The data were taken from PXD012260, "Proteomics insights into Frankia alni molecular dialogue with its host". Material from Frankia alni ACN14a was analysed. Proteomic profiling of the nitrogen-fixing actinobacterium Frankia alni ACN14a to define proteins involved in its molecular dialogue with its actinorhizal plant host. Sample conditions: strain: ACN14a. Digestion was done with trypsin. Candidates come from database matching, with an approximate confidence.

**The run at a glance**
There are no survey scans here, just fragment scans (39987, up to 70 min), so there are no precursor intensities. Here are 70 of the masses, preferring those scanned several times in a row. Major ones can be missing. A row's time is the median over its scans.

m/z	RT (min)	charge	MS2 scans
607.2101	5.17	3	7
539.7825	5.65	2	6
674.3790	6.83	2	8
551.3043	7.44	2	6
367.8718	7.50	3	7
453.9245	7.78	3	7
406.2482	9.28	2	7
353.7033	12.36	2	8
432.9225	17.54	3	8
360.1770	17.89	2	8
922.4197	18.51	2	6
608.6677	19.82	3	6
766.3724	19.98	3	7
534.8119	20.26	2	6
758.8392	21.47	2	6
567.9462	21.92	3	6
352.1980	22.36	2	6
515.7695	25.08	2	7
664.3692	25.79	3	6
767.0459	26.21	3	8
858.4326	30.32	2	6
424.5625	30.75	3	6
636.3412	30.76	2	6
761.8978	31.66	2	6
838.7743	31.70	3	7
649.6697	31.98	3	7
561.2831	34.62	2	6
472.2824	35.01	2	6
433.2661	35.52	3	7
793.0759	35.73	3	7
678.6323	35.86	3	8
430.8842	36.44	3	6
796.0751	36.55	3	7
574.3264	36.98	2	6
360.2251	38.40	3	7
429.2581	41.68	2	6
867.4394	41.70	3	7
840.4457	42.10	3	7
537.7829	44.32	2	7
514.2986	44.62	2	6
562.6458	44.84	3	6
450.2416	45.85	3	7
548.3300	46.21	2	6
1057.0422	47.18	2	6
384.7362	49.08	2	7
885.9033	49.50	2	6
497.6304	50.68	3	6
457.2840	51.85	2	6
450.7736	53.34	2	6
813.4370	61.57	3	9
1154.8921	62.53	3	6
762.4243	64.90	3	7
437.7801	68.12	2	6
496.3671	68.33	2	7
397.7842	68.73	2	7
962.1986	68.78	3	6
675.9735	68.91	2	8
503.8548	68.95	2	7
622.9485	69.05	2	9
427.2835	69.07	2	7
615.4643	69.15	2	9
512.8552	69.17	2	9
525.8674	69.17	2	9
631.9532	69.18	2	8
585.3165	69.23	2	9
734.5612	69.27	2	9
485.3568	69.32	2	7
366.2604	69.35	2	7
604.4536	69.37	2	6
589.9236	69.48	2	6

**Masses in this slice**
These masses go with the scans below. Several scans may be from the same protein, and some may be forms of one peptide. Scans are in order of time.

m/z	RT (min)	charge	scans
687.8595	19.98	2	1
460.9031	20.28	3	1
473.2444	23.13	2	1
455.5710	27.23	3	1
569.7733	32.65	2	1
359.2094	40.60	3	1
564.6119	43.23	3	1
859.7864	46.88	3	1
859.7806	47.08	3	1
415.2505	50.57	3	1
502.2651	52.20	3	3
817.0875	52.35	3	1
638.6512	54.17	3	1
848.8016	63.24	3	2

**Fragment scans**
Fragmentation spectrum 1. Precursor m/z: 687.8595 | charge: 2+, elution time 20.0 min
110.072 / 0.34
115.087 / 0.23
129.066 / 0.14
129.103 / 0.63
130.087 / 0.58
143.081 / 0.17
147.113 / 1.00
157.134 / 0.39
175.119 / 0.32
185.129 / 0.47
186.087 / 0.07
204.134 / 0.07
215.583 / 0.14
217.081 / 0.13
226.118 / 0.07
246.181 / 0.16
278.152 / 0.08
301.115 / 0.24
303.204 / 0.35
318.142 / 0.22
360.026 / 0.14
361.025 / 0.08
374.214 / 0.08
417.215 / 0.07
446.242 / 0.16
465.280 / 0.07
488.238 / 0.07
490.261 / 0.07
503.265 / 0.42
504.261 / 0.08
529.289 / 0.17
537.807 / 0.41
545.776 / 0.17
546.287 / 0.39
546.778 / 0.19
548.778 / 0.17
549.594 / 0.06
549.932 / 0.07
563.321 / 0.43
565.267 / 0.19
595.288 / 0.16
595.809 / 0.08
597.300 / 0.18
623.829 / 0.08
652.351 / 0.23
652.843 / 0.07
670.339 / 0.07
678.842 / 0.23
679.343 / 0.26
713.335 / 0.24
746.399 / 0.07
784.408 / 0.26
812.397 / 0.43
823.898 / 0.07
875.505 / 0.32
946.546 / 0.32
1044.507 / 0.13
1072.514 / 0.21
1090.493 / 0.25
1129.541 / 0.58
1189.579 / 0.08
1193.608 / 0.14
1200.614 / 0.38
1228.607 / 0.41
Proposed peptides:
1) AGGDQAGRVPYGVK (99%)
Annotation: 147.113 = y1 | 246.181 = y2 | 303.204 = y3 | 563.321 = y5 | 875.505 = y8 | 946.546 = y9 | 537.807 = y10++ | 623.829 = y12++ | 652.351 = y13++ | 129.066 = b2 | 186.087 = b3 | 301.115 = b4 | 713.335 = b8 | 812.397 = b9 | 1072.514 = b11 | 1129.541 = b12 | 565.267 = b12++ | 1228.607 = b13 | 129.103 = y1-H2O | 130.087 = y1-NH3 | 546.287 = y5-NH3 | 529.289 = y10-NH3++ | 784.408 = a9 | 1200.614 = a13 | 679.343 = prec-NH3++ | 417.215 = internal VPYG

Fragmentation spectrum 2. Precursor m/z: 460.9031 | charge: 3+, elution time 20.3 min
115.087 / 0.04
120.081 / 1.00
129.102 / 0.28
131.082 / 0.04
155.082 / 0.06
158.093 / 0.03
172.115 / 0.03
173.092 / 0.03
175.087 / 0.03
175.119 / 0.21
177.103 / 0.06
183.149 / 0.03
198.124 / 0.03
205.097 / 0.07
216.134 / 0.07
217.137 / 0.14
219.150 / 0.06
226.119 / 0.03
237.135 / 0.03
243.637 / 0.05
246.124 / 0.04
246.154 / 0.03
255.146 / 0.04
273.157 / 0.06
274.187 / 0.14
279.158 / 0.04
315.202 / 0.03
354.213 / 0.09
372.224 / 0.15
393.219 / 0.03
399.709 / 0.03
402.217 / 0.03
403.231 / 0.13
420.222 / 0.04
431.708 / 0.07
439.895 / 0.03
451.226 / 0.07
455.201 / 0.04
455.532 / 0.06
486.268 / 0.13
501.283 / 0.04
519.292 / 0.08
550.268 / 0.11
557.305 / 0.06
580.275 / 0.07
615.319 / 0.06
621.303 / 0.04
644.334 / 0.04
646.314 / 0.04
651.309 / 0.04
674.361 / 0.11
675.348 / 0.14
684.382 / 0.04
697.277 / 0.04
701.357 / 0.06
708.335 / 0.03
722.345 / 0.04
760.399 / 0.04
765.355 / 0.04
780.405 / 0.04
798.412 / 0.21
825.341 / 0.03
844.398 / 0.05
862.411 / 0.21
Proposed peptides:
1) FGSKVPGSAM[+15.9949]EVR (99%)
Annotation: 175.119 = y1 | 274.187 = y2 | 403.231 = y3 | 550.268 = y4 | 621.303 = y5 | 708.335 = y6 | 765.355 = y7 | 862.411 = y8 | 431.708 = y8++ | 205.097 = b2 | 420.222 = b4 | 519.292 = b5 | 760.399 = b8 | 158.093 = y1-NH3 | 486.268 = y4-CH4SO | 557.305 = y5-CH4SO | 644.334 = y6-CH4SO | 701.357 = y7-CH4SO | 798.412 = y8-CH4SO | 844.398 = y8-H2O | 399.709 = y8-CH4SO++ | 402.217 = b4-H2O | 501.283 = b5-H2O | 177.103 = a2 | 155.082 = internal PG | 198.124 = internal SK-H2O | 216.134 = internal SK | 255.146 = internal GSK-H2O | 273.157 = internal GSK | 315.202 = internal SKV | 372.224 = internal GSKV | 120.081 = imm. F

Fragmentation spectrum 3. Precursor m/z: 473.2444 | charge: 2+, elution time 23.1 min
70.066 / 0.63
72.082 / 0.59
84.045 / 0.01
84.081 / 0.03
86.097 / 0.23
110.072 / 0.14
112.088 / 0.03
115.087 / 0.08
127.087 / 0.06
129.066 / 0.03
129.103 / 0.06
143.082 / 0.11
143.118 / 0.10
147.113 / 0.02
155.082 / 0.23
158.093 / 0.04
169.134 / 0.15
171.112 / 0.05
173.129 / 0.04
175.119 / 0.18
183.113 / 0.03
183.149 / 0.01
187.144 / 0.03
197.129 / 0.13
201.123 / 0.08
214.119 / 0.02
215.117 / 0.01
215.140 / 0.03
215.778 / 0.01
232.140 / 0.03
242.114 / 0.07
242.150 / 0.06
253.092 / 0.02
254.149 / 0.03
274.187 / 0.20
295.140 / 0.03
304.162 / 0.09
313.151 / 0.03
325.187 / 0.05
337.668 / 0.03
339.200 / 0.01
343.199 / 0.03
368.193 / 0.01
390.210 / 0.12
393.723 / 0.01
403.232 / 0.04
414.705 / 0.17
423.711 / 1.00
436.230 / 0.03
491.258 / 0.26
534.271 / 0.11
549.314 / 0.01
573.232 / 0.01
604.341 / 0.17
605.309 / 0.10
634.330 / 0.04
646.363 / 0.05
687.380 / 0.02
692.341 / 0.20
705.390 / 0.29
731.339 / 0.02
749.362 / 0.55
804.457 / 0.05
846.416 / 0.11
Compared with scan 2, the neutral mass is about 435.21 Da lighter. Shared peaks include that scan's y1, y2 and y3.
Proposed peptides:
1) VPGSAMEVR (99%)
Annotation: 175.119 = y1 | 274.187 = y2 | 403.232 = y3 | 534.271 = y4 | 605.309 = y5 | 692.341 = y6 | 749.362 = y7 | 846.416 = y8 | 423.711 = y8++ | 197.129 = b2 | 254.149 = b3 | 158.093 = y1-NH3 | 337.668 = y6-H2O++ | 414.705 = y8-H2O++ | 169.134 = a2 | 127.087 = internal PG-CO | 155.082 = internal PG | 242.114 = internal PGS | 313.151 = internal PGSA | 573.232 = internal PGSAME | 70.066 = imm. P | 72.082 = imm. V | 84.045 = imm. E-H2O | 112.088 = imm. R-NH3
Probable second peptide in the scan: AAVTLTGTGR, 2+, precursor 473.77. Ions: 143.082 = b2 | 232.140 = y2 | 242.150 = b3 | 343.199 = b4 | 390.210 = y4 | 491.258 = y5 | 604.341 = y6 | 705.390 = y7 | 804.457 = y8

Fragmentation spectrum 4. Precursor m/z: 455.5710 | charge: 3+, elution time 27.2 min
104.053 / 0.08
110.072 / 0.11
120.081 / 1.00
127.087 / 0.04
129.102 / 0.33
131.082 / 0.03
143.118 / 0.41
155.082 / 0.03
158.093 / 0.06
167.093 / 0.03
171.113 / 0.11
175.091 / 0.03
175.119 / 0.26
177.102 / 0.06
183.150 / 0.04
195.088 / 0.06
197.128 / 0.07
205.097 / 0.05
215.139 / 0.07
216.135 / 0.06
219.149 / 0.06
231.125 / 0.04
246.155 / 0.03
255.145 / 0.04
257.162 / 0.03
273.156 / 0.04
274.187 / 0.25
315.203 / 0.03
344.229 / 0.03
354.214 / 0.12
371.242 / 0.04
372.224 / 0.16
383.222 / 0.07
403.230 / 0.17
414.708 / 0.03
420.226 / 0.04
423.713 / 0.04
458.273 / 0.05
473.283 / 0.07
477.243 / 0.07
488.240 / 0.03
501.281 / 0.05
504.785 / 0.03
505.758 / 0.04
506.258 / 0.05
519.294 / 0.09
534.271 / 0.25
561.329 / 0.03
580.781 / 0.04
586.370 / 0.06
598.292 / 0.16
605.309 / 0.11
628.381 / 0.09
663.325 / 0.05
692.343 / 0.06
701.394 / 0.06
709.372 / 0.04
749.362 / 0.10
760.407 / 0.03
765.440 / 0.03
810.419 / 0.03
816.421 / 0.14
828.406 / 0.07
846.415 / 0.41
Compared with scan 2, the neutral mass is about 16.00 Da lighter. Shared peaks include scan 2's b2, b4, b5, b8, y1, y2 and y3. Shifted by that mass: that scan's y4 to 534.271, y5 to 605.309, y6 to 692.343, y7 to 749.362, y8 to 846.415.
Proposed peptides:
1) FGSKVPGSAMEVR (99%)
Annotation: 175.119 = y1 | 274.187 = y2 | 403.230 = y3 | 534.271 = y4 | 605.309 = y5 | 692.343 = y6 | 749.362 = y7 | 846.415 = y8 | 423.713 = y8++ | 205.097 = b2 | 420.226 = b4 | 519.294 = b5 | 760.407 = b8 | 158.093 = y1-NH3 | 257.162 = y2-NH3 | 828.406 = y8-H2O | 414.708 = y8-H2O++ | 501.281 = b5-H2O | 177.102 = a2 | 127.087 = internal PG-CO | 155.082 = internal PG | 197.128 = internal VP | 216.135 = internal SK | 255.145 = internal GSK-H2O | 273.156 = internal GSK | 315.203 = internal SKV | 372.224 = internal GSKV | 104.053 = imm. M | 120.081 = imm. F

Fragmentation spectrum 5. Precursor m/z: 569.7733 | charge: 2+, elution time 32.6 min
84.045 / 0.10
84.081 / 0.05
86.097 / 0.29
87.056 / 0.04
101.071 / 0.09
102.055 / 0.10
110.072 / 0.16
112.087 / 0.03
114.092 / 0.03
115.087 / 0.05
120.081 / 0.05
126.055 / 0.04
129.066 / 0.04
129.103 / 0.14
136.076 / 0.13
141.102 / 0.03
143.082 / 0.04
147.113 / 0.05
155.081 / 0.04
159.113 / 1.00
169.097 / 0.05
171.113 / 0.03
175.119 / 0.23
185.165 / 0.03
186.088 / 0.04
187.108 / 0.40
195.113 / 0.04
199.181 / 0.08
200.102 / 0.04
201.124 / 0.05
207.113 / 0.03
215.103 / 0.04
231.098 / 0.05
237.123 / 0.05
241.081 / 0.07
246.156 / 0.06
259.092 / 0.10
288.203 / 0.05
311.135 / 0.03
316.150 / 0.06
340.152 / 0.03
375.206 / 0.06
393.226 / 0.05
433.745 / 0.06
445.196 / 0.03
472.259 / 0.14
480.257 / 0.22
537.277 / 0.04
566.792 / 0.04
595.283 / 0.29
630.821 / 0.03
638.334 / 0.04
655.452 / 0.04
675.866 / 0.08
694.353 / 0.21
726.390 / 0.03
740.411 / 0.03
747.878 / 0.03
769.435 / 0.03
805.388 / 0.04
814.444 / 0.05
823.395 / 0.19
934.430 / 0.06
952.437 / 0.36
Proposed peptides:
1) SVEEVDSFAR (99%)
Annotation: 175.119 = y1 | 246.156 = y2 | 393.226 = y3 | 480.257 = y4 | 595.283 = y5 | 694.353 = y6 | 823.395 = y7 | 952.437 = y8 | 187.108 = b2 | 316.150 = b3 | 445.196 = b4 | 805.388 = y7-H2O | 934.430 = y8-H2O | 169.097 = b2-H2O | 159.113 = a2 | 215.103 = internal VD | 231.098 = internal EE-CO | 241.081 = internal EE-H2O | 259.092 = internal EE | 84.045 = imm. E-H2O | 102.055 = imm. E | 112.087 = imm. R-NH3 | 120.081 = imm. F

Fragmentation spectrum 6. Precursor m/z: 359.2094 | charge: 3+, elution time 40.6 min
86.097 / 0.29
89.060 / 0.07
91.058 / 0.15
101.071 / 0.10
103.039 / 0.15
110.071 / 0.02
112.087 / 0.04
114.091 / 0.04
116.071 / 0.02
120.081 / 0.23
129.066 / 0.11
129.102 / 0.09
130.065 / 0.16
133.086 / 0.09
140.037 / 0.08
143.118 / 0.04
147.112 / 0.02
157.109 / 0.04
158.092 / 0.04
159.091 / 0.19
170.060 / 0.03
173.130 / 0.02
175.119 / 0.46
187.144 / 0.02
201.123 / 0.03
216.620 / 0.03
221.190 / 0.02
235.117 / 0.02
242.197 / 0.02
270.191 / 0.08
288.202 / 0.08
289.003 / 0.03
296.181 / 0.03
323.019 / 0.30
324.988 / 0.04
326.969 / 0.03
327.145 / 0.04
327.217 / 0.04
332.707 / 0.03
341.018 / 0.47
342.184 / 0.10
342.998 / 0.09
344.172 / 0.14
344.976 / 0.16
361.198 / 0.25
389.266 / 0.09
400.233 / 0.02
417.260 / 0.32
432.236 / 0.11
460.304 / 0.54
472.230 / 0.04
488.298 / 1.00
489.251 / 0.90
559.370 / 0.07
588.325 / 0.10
Proposed peptides:
1) RLFAVGAWR (99%)
Annotation: 175.119 = y1 | 361.198 = y2 | 432.236 = y3 | 216.620 = y3++ | 489.251 = y4 | 588.325 = y5 | 270.191 = b2 | 417.260 = b3 | 488.298 = b4 | 157.109 = y1-H2O | 158.092 = y1-NH3 | 344.172 = y2-NH3 | 472.230 = y4-NH3 | 400.233 = b3-NH3 | 242.197 = a2 | 389.266 = a3 | 460.304 = a4 | 101.071 = internal GA-CO | 129.066 = internal GA | 86.097 = imm. L/I | 112.087 = imm. R-NH3 | 120.081 = imm. F | 159.091 = imm. W

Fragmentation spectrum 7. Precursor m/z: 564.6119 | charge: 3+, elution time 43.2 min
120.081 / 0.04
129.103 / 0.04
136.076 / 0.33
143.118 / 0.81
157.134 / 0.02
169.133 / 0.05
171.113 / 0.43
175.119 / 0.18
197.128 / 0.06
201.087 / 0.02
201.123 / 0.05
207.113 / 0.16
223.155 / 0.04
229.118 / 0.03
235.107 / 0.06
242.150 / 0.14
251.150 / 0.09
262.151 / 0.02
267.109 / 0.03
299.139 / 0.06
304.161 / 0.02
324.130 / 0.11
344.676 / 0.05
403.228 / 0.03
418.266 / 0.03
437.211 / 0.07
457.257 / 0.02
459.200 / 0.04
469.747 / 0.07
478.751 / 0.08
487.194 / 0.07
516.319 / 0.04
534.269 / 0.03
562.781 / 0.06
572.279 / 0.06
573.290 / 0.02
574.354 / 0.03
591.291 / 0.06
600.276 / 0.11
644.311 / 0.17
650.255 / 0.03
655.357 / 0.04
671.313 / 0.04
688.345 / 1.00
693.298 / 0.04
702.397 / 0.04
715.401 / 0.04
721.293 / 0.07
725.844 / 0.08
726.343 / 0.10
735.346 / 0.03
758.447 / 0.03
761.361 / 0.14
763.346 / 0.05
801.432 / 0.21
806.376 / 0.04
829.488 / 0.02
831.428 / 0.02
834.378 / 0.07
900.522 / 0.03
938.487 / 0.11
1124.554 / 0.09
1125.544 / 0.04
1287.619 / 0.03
Proposed peptides:
1) GLAYYGEHLPGMVER (99%)
Annotation: 175.119 = y1 | 304.161 = y2 | 403.228 = y3 | 534.269 = y4 | 591.291 = y5 | 688.345 = y6 | 344.676 = y6++ | 801.432 = y7 | 938.487 = y8 | 469.747 = y8++ | 1124.554 = y10 | 562.781 = y10++ | 1287.619 = y11 | 644.311 = y11++ | 725.844 = y12++ | 761.361 = y13++ | 171.113 = b2 | 242.150 = b3 | 671.313 = y6-NH3 | 143.118 = a2 | 201.123 = internal VE-CO | 207.113 = internal AY-CO | 223.155 = internal HL-CO | 229.118 = internal VE | 235.107 = internal AY | 251.150 = internal HL | 267.109 = internal EH | 324.130 = internal GEH | 487.194 = internal YGEH | 136.076 = imm. Y | 726.343 = y12++ isotope

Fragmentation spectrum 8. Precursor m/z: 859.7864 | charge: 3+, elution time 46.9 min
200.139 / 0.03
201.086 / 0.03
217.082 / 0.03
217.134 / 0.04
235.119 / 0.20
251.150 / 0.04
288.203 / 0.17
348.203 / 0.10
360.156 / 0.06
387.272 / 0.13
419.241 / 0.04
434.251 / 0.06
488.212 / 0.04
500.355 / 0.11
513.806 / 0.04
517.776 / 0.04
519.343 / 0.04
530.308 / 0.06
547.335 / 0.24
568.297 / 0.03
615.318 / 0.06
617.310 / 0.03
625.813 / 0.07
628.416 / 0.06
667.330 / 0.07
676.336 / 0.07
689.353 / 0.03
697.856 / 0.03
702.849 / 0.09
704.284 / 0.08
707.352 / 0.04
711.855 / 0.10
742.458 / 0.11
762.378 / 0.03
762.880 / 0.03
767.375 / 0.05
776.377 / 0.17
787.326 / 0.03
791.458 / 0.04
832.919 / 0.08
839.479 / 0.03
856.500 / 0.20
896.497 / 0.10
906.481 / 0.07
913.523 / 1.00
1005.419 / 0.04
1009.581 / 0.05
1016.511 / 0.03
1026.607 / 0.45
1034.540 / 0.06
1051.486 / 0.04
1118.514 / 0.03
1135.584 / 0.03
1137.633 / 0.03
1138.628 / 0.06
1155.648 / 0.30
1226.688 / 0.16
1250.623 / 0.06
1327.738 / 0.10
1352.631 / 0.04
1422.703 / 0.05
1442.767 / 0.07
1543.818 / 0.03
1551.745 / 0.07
Proposed peptides:
1) KAPHLPFDQTDTAELGNNQLVIR (99%)
Annotation: 288.203 = y2 | 387.272 = y3 | 500.355 = y4 | 628.416 = y5 | 742.458 = y6 | 856.500 = y7 | 913.523 = y8 | 1026.607 = y9 | 513.806 = y9++ | 1155.648 = y10 | 1226.688 = y11 | 1327.738 = y12 | 1442.767 = y13 | 1543.818 = y14 | 200.139 = b2 | 434.251 = b4 | 547.335 = b5 | 791.458 = b7 | 906.481 = b8 | 1034.540 = b9 | 517.776 = b9++ | 1135.584 = b10 | 568.297 = b10++ | 1250.623 = b11 | 625.813 = b11++ | 676.336 = b12++ | 1422.703 = b13 | 711.855 = b13++ | 1551.745 = b14 | 776.377 = b14++ | 832.919 = b15++ | 839.479 = y7-NH3 | 896.497 = y8-NH3 | 1009.581 = y9-NH3 | 1137.633 = y10-H2O | 1138.628 = y10-NH3 | 530.308 = b5-NH3 | 667.330 = b12-H2O++ | 702.849 = b13-H2O++ | 767.375 = b14-H2O++ | 519.343 = a5 | 201.086 = internal AE | 217.082 = internal TD | 235.119 = internal PH | 251.150 = internal HL | 348.203 = internal PHL | 360.156 = internal PFD | 419.241 = internal APHL | 488.212 = internal PFDQ | 707.352 = internal PHLPFD

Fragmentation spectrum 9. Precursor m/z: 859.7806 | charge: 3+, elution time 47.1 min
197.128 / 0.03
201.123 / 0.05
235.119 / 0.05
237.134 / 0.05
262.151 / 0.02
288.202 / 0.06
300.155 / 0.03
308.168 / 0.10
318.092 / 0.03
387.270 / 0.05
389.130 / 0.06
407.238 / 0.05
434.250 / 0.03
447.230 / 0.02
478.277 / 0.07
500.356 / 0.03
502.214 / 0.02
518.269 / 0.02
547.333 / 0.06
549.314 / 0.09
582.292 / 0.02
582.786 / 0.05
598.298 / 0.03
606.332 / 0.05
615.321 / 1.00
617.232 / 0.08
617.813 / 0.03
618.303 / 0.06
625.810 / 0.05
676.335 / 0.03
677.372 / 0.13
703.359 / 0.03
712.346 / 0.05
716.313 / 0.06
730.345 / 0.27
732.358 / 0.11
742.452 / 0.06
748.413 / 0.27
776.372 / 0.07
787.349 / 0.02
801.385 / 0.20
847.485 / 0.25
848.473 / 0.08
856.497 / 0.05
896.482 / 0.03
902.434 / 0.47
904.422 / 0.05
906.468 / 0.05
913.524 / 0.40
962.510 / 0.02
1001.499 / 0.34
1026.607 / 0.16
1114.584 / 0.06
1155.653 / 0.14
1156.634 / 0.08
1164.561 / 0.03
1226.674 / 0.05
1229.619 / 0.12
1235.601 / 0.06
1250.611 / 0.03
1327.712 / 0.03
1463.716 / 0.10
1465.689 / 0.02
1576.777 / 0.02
The same precursor as scan 8 and at about the same time. Recurring here: scan 8's y4, y6, y7, y8, y9, y10, y11 and y12.
Proposed peptides:
1) KAPHLPFDQTDTAELGNNQLVIR (90%)
Annotation: 288.202 = y2 | 387.270 = y3 | 500.356 = y4 | 742.452 = y6 | 856.497 = y7 | 913.524 = y8 | 1026.607 = y9 | 1155.653 = y10 | 1226.674 = y11 | 1327.712 = y12 | 434.250 = b4 | 547.333 = b5 | 906.468 = b8 | 1250.611 = b11 | 625.810 = b11++ | 676.335 = b12++ | 776.372 = b14++ | 896.482 = y8-NH3 | 300.155 = internal ELG
Probable second peptide in the scan: VHAVAAGAAVNSDALDIVTADPAGQSR, 3+, precursor 859.44. Ions: 237.134 = b2 | 262.151 = y2 | 308.168 = b3 | 407.238 = b4 | 447.230 = y4 | 478.277 = b5 | 518.269 = y5 | 549.314 = b6 | 606.332 = b7 | 615.321 = y6 | 677.372 = b8 | 730.345 = y7 | 748.413 = b9 | 801.385 = y8 | 902.434 = y9 | 1001.499 = y10 | 1114.584 = y11

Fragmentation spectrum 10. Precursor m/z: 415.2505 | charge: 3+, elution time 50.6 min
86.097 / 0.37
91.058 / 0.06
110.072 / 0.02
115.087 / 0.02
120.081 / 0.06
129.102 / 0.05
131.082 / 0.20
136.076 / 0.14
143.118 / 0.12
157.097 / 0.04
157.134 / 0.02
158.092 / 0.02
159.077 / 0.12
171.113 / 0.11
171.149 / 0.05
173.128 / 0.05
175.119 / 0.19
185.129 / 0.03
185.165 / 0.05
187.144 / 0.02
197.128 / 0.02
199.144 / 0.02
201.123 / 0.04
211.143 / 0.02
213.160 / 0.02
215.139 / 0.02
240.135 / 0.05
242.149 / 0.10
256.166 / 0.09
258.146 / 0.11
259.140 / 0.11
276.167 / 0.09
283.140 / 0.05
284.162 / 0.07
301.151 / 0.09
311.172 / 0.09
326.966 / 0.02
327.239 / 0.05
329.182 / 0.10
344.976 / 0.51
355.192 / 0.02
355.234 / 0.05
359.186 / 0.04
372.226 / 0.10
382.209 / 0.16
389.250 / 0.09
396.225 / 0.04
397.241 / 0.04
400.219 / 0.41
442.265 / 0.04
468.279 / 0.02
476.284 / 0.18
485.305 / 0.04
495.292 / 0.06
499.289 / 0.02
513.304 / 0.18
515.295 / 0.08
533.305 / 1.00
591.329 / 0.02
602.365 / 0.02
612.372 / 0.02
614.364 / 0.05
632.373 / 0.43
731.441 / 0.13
Proposed peptides:
1) SAVAAIVVGSITR (99%)
Annotation: 175.119 = y1 | 276.167 = y2 | 389.250 = y3 | 476.284 = y4 | 533.305 = y5 | 632.373 = y6 | 731.441 = y7 | 159.077 = b2 | 258.146 = b3 | 329.182 = b4 | 400.219 = b5 | 513.304 = b6 | 612.372 = b7 | 158.092 = y1-NH3 | 259.140 = y2-NH3 | 372.226 = y3-NH3 | 515.295 = y5-H2O | 614.364 = y6-H2O | 240.135 = b3-H2O | 311.172 = b4-H2O | 382.209 = b5-H2O | 495.292 = b6-H2O | 131.082 = a2 | 485.305 = a6 | 129.102 = internal VG-CO | 143.118 = internal AV-CO | 157.097 = internal VG | 157.134 = internal AI-CO | 171.113 = internal AV | 171.149 = internal VV-CO | 173.128 = internal SI-CO | 185.129 = internal AI | 185.165 = internal IV-CO | 187.144 = internal IT-CO | 197.128 = internal IT-H2O | 199.144 = internal VV | 201.123 = internal SI | 213.160 = internal IV | 215.139 = internal IT | 242.149 = internal AVA | 256.166 = internal AAI | 355.234 = internal VAAI | 86.097 = imm. L/I

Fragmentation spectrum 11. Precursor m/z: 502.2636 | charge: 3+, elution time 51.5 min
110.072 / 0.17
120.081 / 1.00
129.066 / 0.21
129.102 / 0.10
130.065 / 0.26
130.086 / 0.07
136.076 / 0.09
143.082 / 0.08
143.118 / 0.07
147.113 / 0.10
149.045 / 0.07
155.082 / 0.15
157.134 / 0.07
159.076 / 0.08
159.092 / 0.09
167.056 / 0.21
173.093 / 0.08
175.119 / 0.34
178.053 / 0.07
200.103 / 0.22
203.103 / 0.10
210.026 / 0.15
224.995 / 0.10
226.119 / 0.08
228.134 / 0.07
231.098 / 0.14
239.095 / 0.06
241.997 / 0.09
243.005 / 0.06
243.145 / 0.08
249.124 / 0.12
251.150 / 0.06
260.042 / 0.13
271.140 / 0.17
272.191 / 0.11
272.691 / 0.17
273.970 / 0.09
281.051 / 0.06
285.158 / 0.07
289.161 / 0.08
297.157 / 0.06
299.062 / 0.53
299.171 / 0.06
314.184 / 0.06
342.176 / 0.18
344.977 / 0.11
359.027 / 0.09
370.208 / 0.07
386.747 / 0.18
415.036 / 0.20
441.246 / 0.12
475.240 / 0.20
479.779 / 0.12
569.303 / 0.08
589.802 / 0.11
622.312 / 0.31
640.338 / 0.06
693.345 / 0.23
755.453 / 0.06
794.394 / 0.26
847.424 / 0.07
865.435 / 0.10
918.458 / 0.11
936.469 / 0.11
Proposed peptides:
1) AGAAAVQAATAFWNR (90%)
Annotation: 175.119 = y1 | 289.161 = y2 | 475.240 = y3 | 622.312 = y4 | 693.345 = y5 | 794.394 = y6 | 865.435 = y7 | 936.469 = y8 | 129.066 = b2 | 200.103 = b3 | 271.140 = b4 | 342.176 = b5 | 441.246 = b6 | 569.303 = b7 | 640.338 = b8 | 847.424 = y7-H2O | 918.458 = y8-H2O | 243.145 = a4 | 314.184 = a5 | 143.082 = internal AA | 155.082 = internal AT-H2O | 173.093 = internal AT | 228.134 = internal VQ | 299.171 = internal AVQ | 370.208 = internal AAVQ | 120.081 = imm. F | 159.092 = imm. W

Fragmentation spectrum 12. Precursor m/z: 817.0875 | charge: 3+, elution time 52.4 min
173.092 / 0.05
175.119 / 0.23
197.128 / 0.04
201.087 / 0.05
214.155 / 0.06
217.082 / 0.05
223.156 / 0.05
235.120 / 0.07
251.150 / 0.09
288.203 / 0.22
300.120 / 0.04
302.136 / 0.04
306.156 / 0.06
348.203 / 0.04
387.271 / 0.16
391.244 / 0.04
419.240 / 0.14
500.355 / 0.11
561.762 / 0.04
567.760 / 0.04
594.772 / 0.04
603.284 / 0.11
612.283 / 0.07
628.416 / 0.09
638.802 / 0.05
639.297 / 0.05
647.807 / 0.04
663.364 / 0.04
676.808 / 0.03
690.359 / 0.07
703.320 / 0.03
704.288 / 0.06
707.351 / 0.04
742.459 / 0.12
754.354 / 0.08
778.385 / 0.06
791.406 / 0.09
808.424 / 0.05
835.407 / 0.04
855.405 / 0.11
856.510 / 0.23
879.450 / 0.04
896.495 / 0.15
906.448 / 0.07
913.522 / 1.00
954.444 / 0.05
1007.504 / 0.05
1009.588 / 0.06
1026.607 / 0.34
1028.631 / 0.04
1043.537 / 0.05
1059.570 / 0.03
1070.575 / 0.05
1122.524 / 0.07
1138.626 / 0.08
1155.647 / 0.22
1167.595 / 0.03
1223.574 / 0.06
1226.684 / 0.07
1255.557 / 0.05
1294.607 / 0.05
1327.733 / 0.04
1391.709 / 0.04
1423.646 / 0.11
Relative to scan 9, the neutral mass is about 128.08 Da lighter. Recurring here: scan 9's y3, y4, y6, y8, y9, y10, y11 and y12. Shifted by that mass, divided by the ion's charge: scan 9's b8 to 778.385 (b7 here), b11 to 1122.524 (b10 here), b11++ to 561.762 (b10++ here), b12++ to 612.283 (b11++ here).
Proposed peptides:
1) APHLPFDQTDTAELGNNQLVIR (99%)
Annotation: 175.119 = y1 | 288.203 = y2 | 387.271 = y3 | 500.355 = y4 | 628.416 = y5 | 742.459 = y6 | 913.522 = y8 | 1026.607 = y9 | 1155.647 = y10 | 1226.684 = y11 | 1327.733 = y12 | 306.156 = b3 | 419.240 = b4 | 663.364 = b6 | 778.385 = b7 | 906.448 = b8 | 1007.504 = b9 | 1122.524 = b10 | 561.762 = b10++ | 1223.574 = b11 | 612.283 = b11++ | 1294.607 = b12 | 647.807 = b12++ | 1423.646 = b13 | 896.495 = y8-NH3 | 1009.588 = y9-NH3 | 1138.626 = y10-NH3 | 603.284 = b11-H2O++ | 638.802 = b12-H2O++ | 639.297 = b12-NH3++ | 703.320 = b13-H2O++ | 391.244 = a4 | 173.092 = internal TA | 201.087 = internal AE | 217.082 = internal TD | 223.156 = internal HL-CO | 235.120 = internal PH | 251.150 = internal HL | 302.136 = internal TAE | 348.203 = internal PHL | 704.288 = internal PFDQTD | 707.351 = internal PHLPFD

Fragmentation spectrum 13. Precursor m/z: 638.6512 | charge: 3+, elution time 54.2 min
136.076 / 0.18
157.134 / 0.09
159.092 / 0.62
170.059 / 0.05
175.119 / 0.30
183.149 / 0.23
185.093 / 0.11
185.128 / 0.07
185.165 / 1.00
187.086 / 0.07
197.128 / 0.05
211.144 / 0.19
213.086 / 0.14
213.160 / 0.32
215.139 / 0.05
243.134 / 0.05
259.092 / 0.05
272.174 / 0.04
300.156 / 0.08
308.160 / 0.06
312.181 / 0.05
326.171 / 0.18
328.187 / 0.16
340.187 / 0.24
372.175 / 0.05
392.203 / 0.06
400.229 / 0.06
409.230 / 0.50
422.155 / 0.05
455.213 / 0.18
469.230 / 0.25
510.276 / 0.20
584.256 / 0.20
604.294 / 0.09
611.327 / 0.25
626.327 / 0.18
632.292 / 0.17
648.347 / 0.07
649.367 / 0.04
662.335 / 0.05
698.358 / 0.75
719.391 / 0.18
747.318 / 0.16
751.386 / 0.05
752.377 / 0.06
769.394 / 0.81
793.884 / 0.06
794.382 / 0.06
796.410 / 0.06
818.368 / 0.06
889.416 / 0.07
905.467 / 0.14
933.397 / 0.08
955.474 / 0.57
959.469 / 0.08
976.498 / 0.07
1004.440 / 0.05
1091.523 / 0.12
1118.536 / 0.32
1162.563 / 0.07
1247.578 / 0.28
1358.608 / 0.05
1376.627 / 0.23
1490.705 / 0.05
Proposed peptides:
1) IVDPLEEYWASTTPHR (99%)
Annotation: 175.119 = y1 | 312.181 = y2 | 409.230 = y3 | 510.276 = y4 | 611.327 = y5 | 698.358 = y6 | 769.394 = y7 | 955.474 = y8 | 1118.536 = y9 | 1247.578 = y10 | 1376.627 = y11 | 793.884 = y13++ | 213.160 = b2 | 328.187 = b3 | 796.410 = b7 | 959.469 = b8 | 392.203 = y3-NH3 | 751.386 = y7-H2O | 752.377 = y7-NH3 | 469.230 = y8-H2O++ | 1358.608 = y11-H2O | 185.165 = a2 | 183.149 = internal PL-CO | 185.093 = internal DP-CO | 211.144 = internal PL | 213.086 = internal DP | 215.139 = internal LE-CO | 243.134 = internal LE | 259.092 = internal EE | 300.156 = internal TTP | 326.171 = internal DPL | 340.187 = internal PLE | 372.175 = internal LEE | 422.155 = internal EEY | 455.213 = internal DPLE | 632.292 = internal PLEEY | 818.368 = internal PLEEYW | 136.076 = imm. Y | 159.092 = imm. W | 794.382 = y13++ isotope

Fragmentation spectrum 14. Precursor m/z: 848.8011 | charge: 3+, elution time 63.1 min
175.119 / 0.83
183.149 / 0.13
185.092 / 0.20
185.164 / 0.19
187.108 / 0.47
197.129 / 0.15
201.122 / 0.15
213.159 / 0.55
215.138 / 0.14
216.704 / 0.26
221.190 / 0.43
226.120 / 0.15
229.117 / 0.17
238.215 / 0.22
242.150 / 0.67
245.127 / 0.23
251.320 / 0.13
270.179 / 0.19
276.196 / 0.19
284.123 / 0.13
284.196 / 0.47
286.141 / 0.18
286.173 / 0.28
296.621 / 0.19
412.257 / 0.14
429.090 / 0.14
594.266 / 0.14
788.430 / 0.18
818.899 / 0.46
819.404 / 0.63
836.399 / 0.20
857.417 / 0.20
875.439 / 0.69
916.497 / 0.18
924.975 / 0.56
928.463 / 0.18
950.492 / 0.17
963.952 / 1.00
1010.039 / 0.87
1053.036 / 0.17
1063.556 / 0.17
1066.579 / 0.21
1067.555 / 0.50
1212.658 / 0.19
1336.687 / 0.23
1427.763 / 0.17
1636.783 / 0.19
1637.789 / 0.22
Proposed peptides: unidentified

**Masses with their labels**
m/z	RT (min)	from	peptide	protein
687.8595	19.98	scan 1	AGGDQAGRVPYGVK	Dihydroorotate dehydrogenase A (Dihydroorotate oxidase A) (DHOdehase A) (DHODase A) (DHOD A) (Q0RPH9)
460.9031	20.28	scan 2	FGSKVPGSAM[+15.9949]EVR	zwf
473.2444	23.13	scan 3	VPGSAMEVR	zwf
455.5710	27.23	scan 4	FGSKVPGSAMEVR	zwf
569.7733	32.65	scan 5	SVEEVDSFAR	Dihydroorotate dehydrogenase A (Dihydroorotate oxidase A) (DHOdehase A) (DHODase A) (DHOD A) (Q0RPH9)
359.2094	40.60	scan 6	RLFAVGAWR	Carboxymuconolactone decarboxylase-like domain-containing protein (Q0RFU1)
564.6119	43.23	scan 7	GLAYYGEHLPGMVER	Dihydroorotate dehydrogenase A (Dihydroorotate oxidase A) (DHOdehase A) (DHODase A) (DHOD A) (Q0RPH9)
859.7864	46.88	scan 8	KAPHLPFDQTDTAELGNNQLVIR	zwf
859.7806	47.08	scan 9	KAPHLPFDQTDTAELGNNQLVIR	zwf
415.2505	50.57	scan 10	SAVAAIVVGSITR	Dihydroorotate dehydrogenase A (Dihydroorotate oxidase A) (DHOdehase A) (DHODase A) (DHOD A) (Q0RPH9)
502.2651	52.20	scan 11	AGAAAVQAATAFWNR	Dihydroorotate dehydrogenase A (Dihydroorotate oxidase A) (DHOdehase A) (DHODase A) (DHOD A) (Q0RPH9)
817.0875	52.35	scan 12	APHLPFDQTDTAELGNNQLVIR	zwf
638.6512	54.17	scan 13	IVDPLEEYWASTTPHR	zwf
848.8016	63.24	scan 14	unlabelled	-

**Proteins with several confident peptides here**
- Scans 1, 5, 7, 10 and 11: 5 peptides of Dihydroorotate dehydrogenase A (Dihydroorotate oxidase A) (DHOdehase A) (DHODase A) (DHOD A) (FRAAL1902, Q0RPH9). These scans cover residues 22-44, 72-86, 162-175 and 276-290 of its 318 residues.
- Scans 2, 3, 4, 8, 9, 12 and 13: 5 peptides of Glucose-6-phosphate 1-dehydrogenase (zwf, Q0RH17). These scans cover residues 378-400, 411-423 and 470-485 of its 510 residues.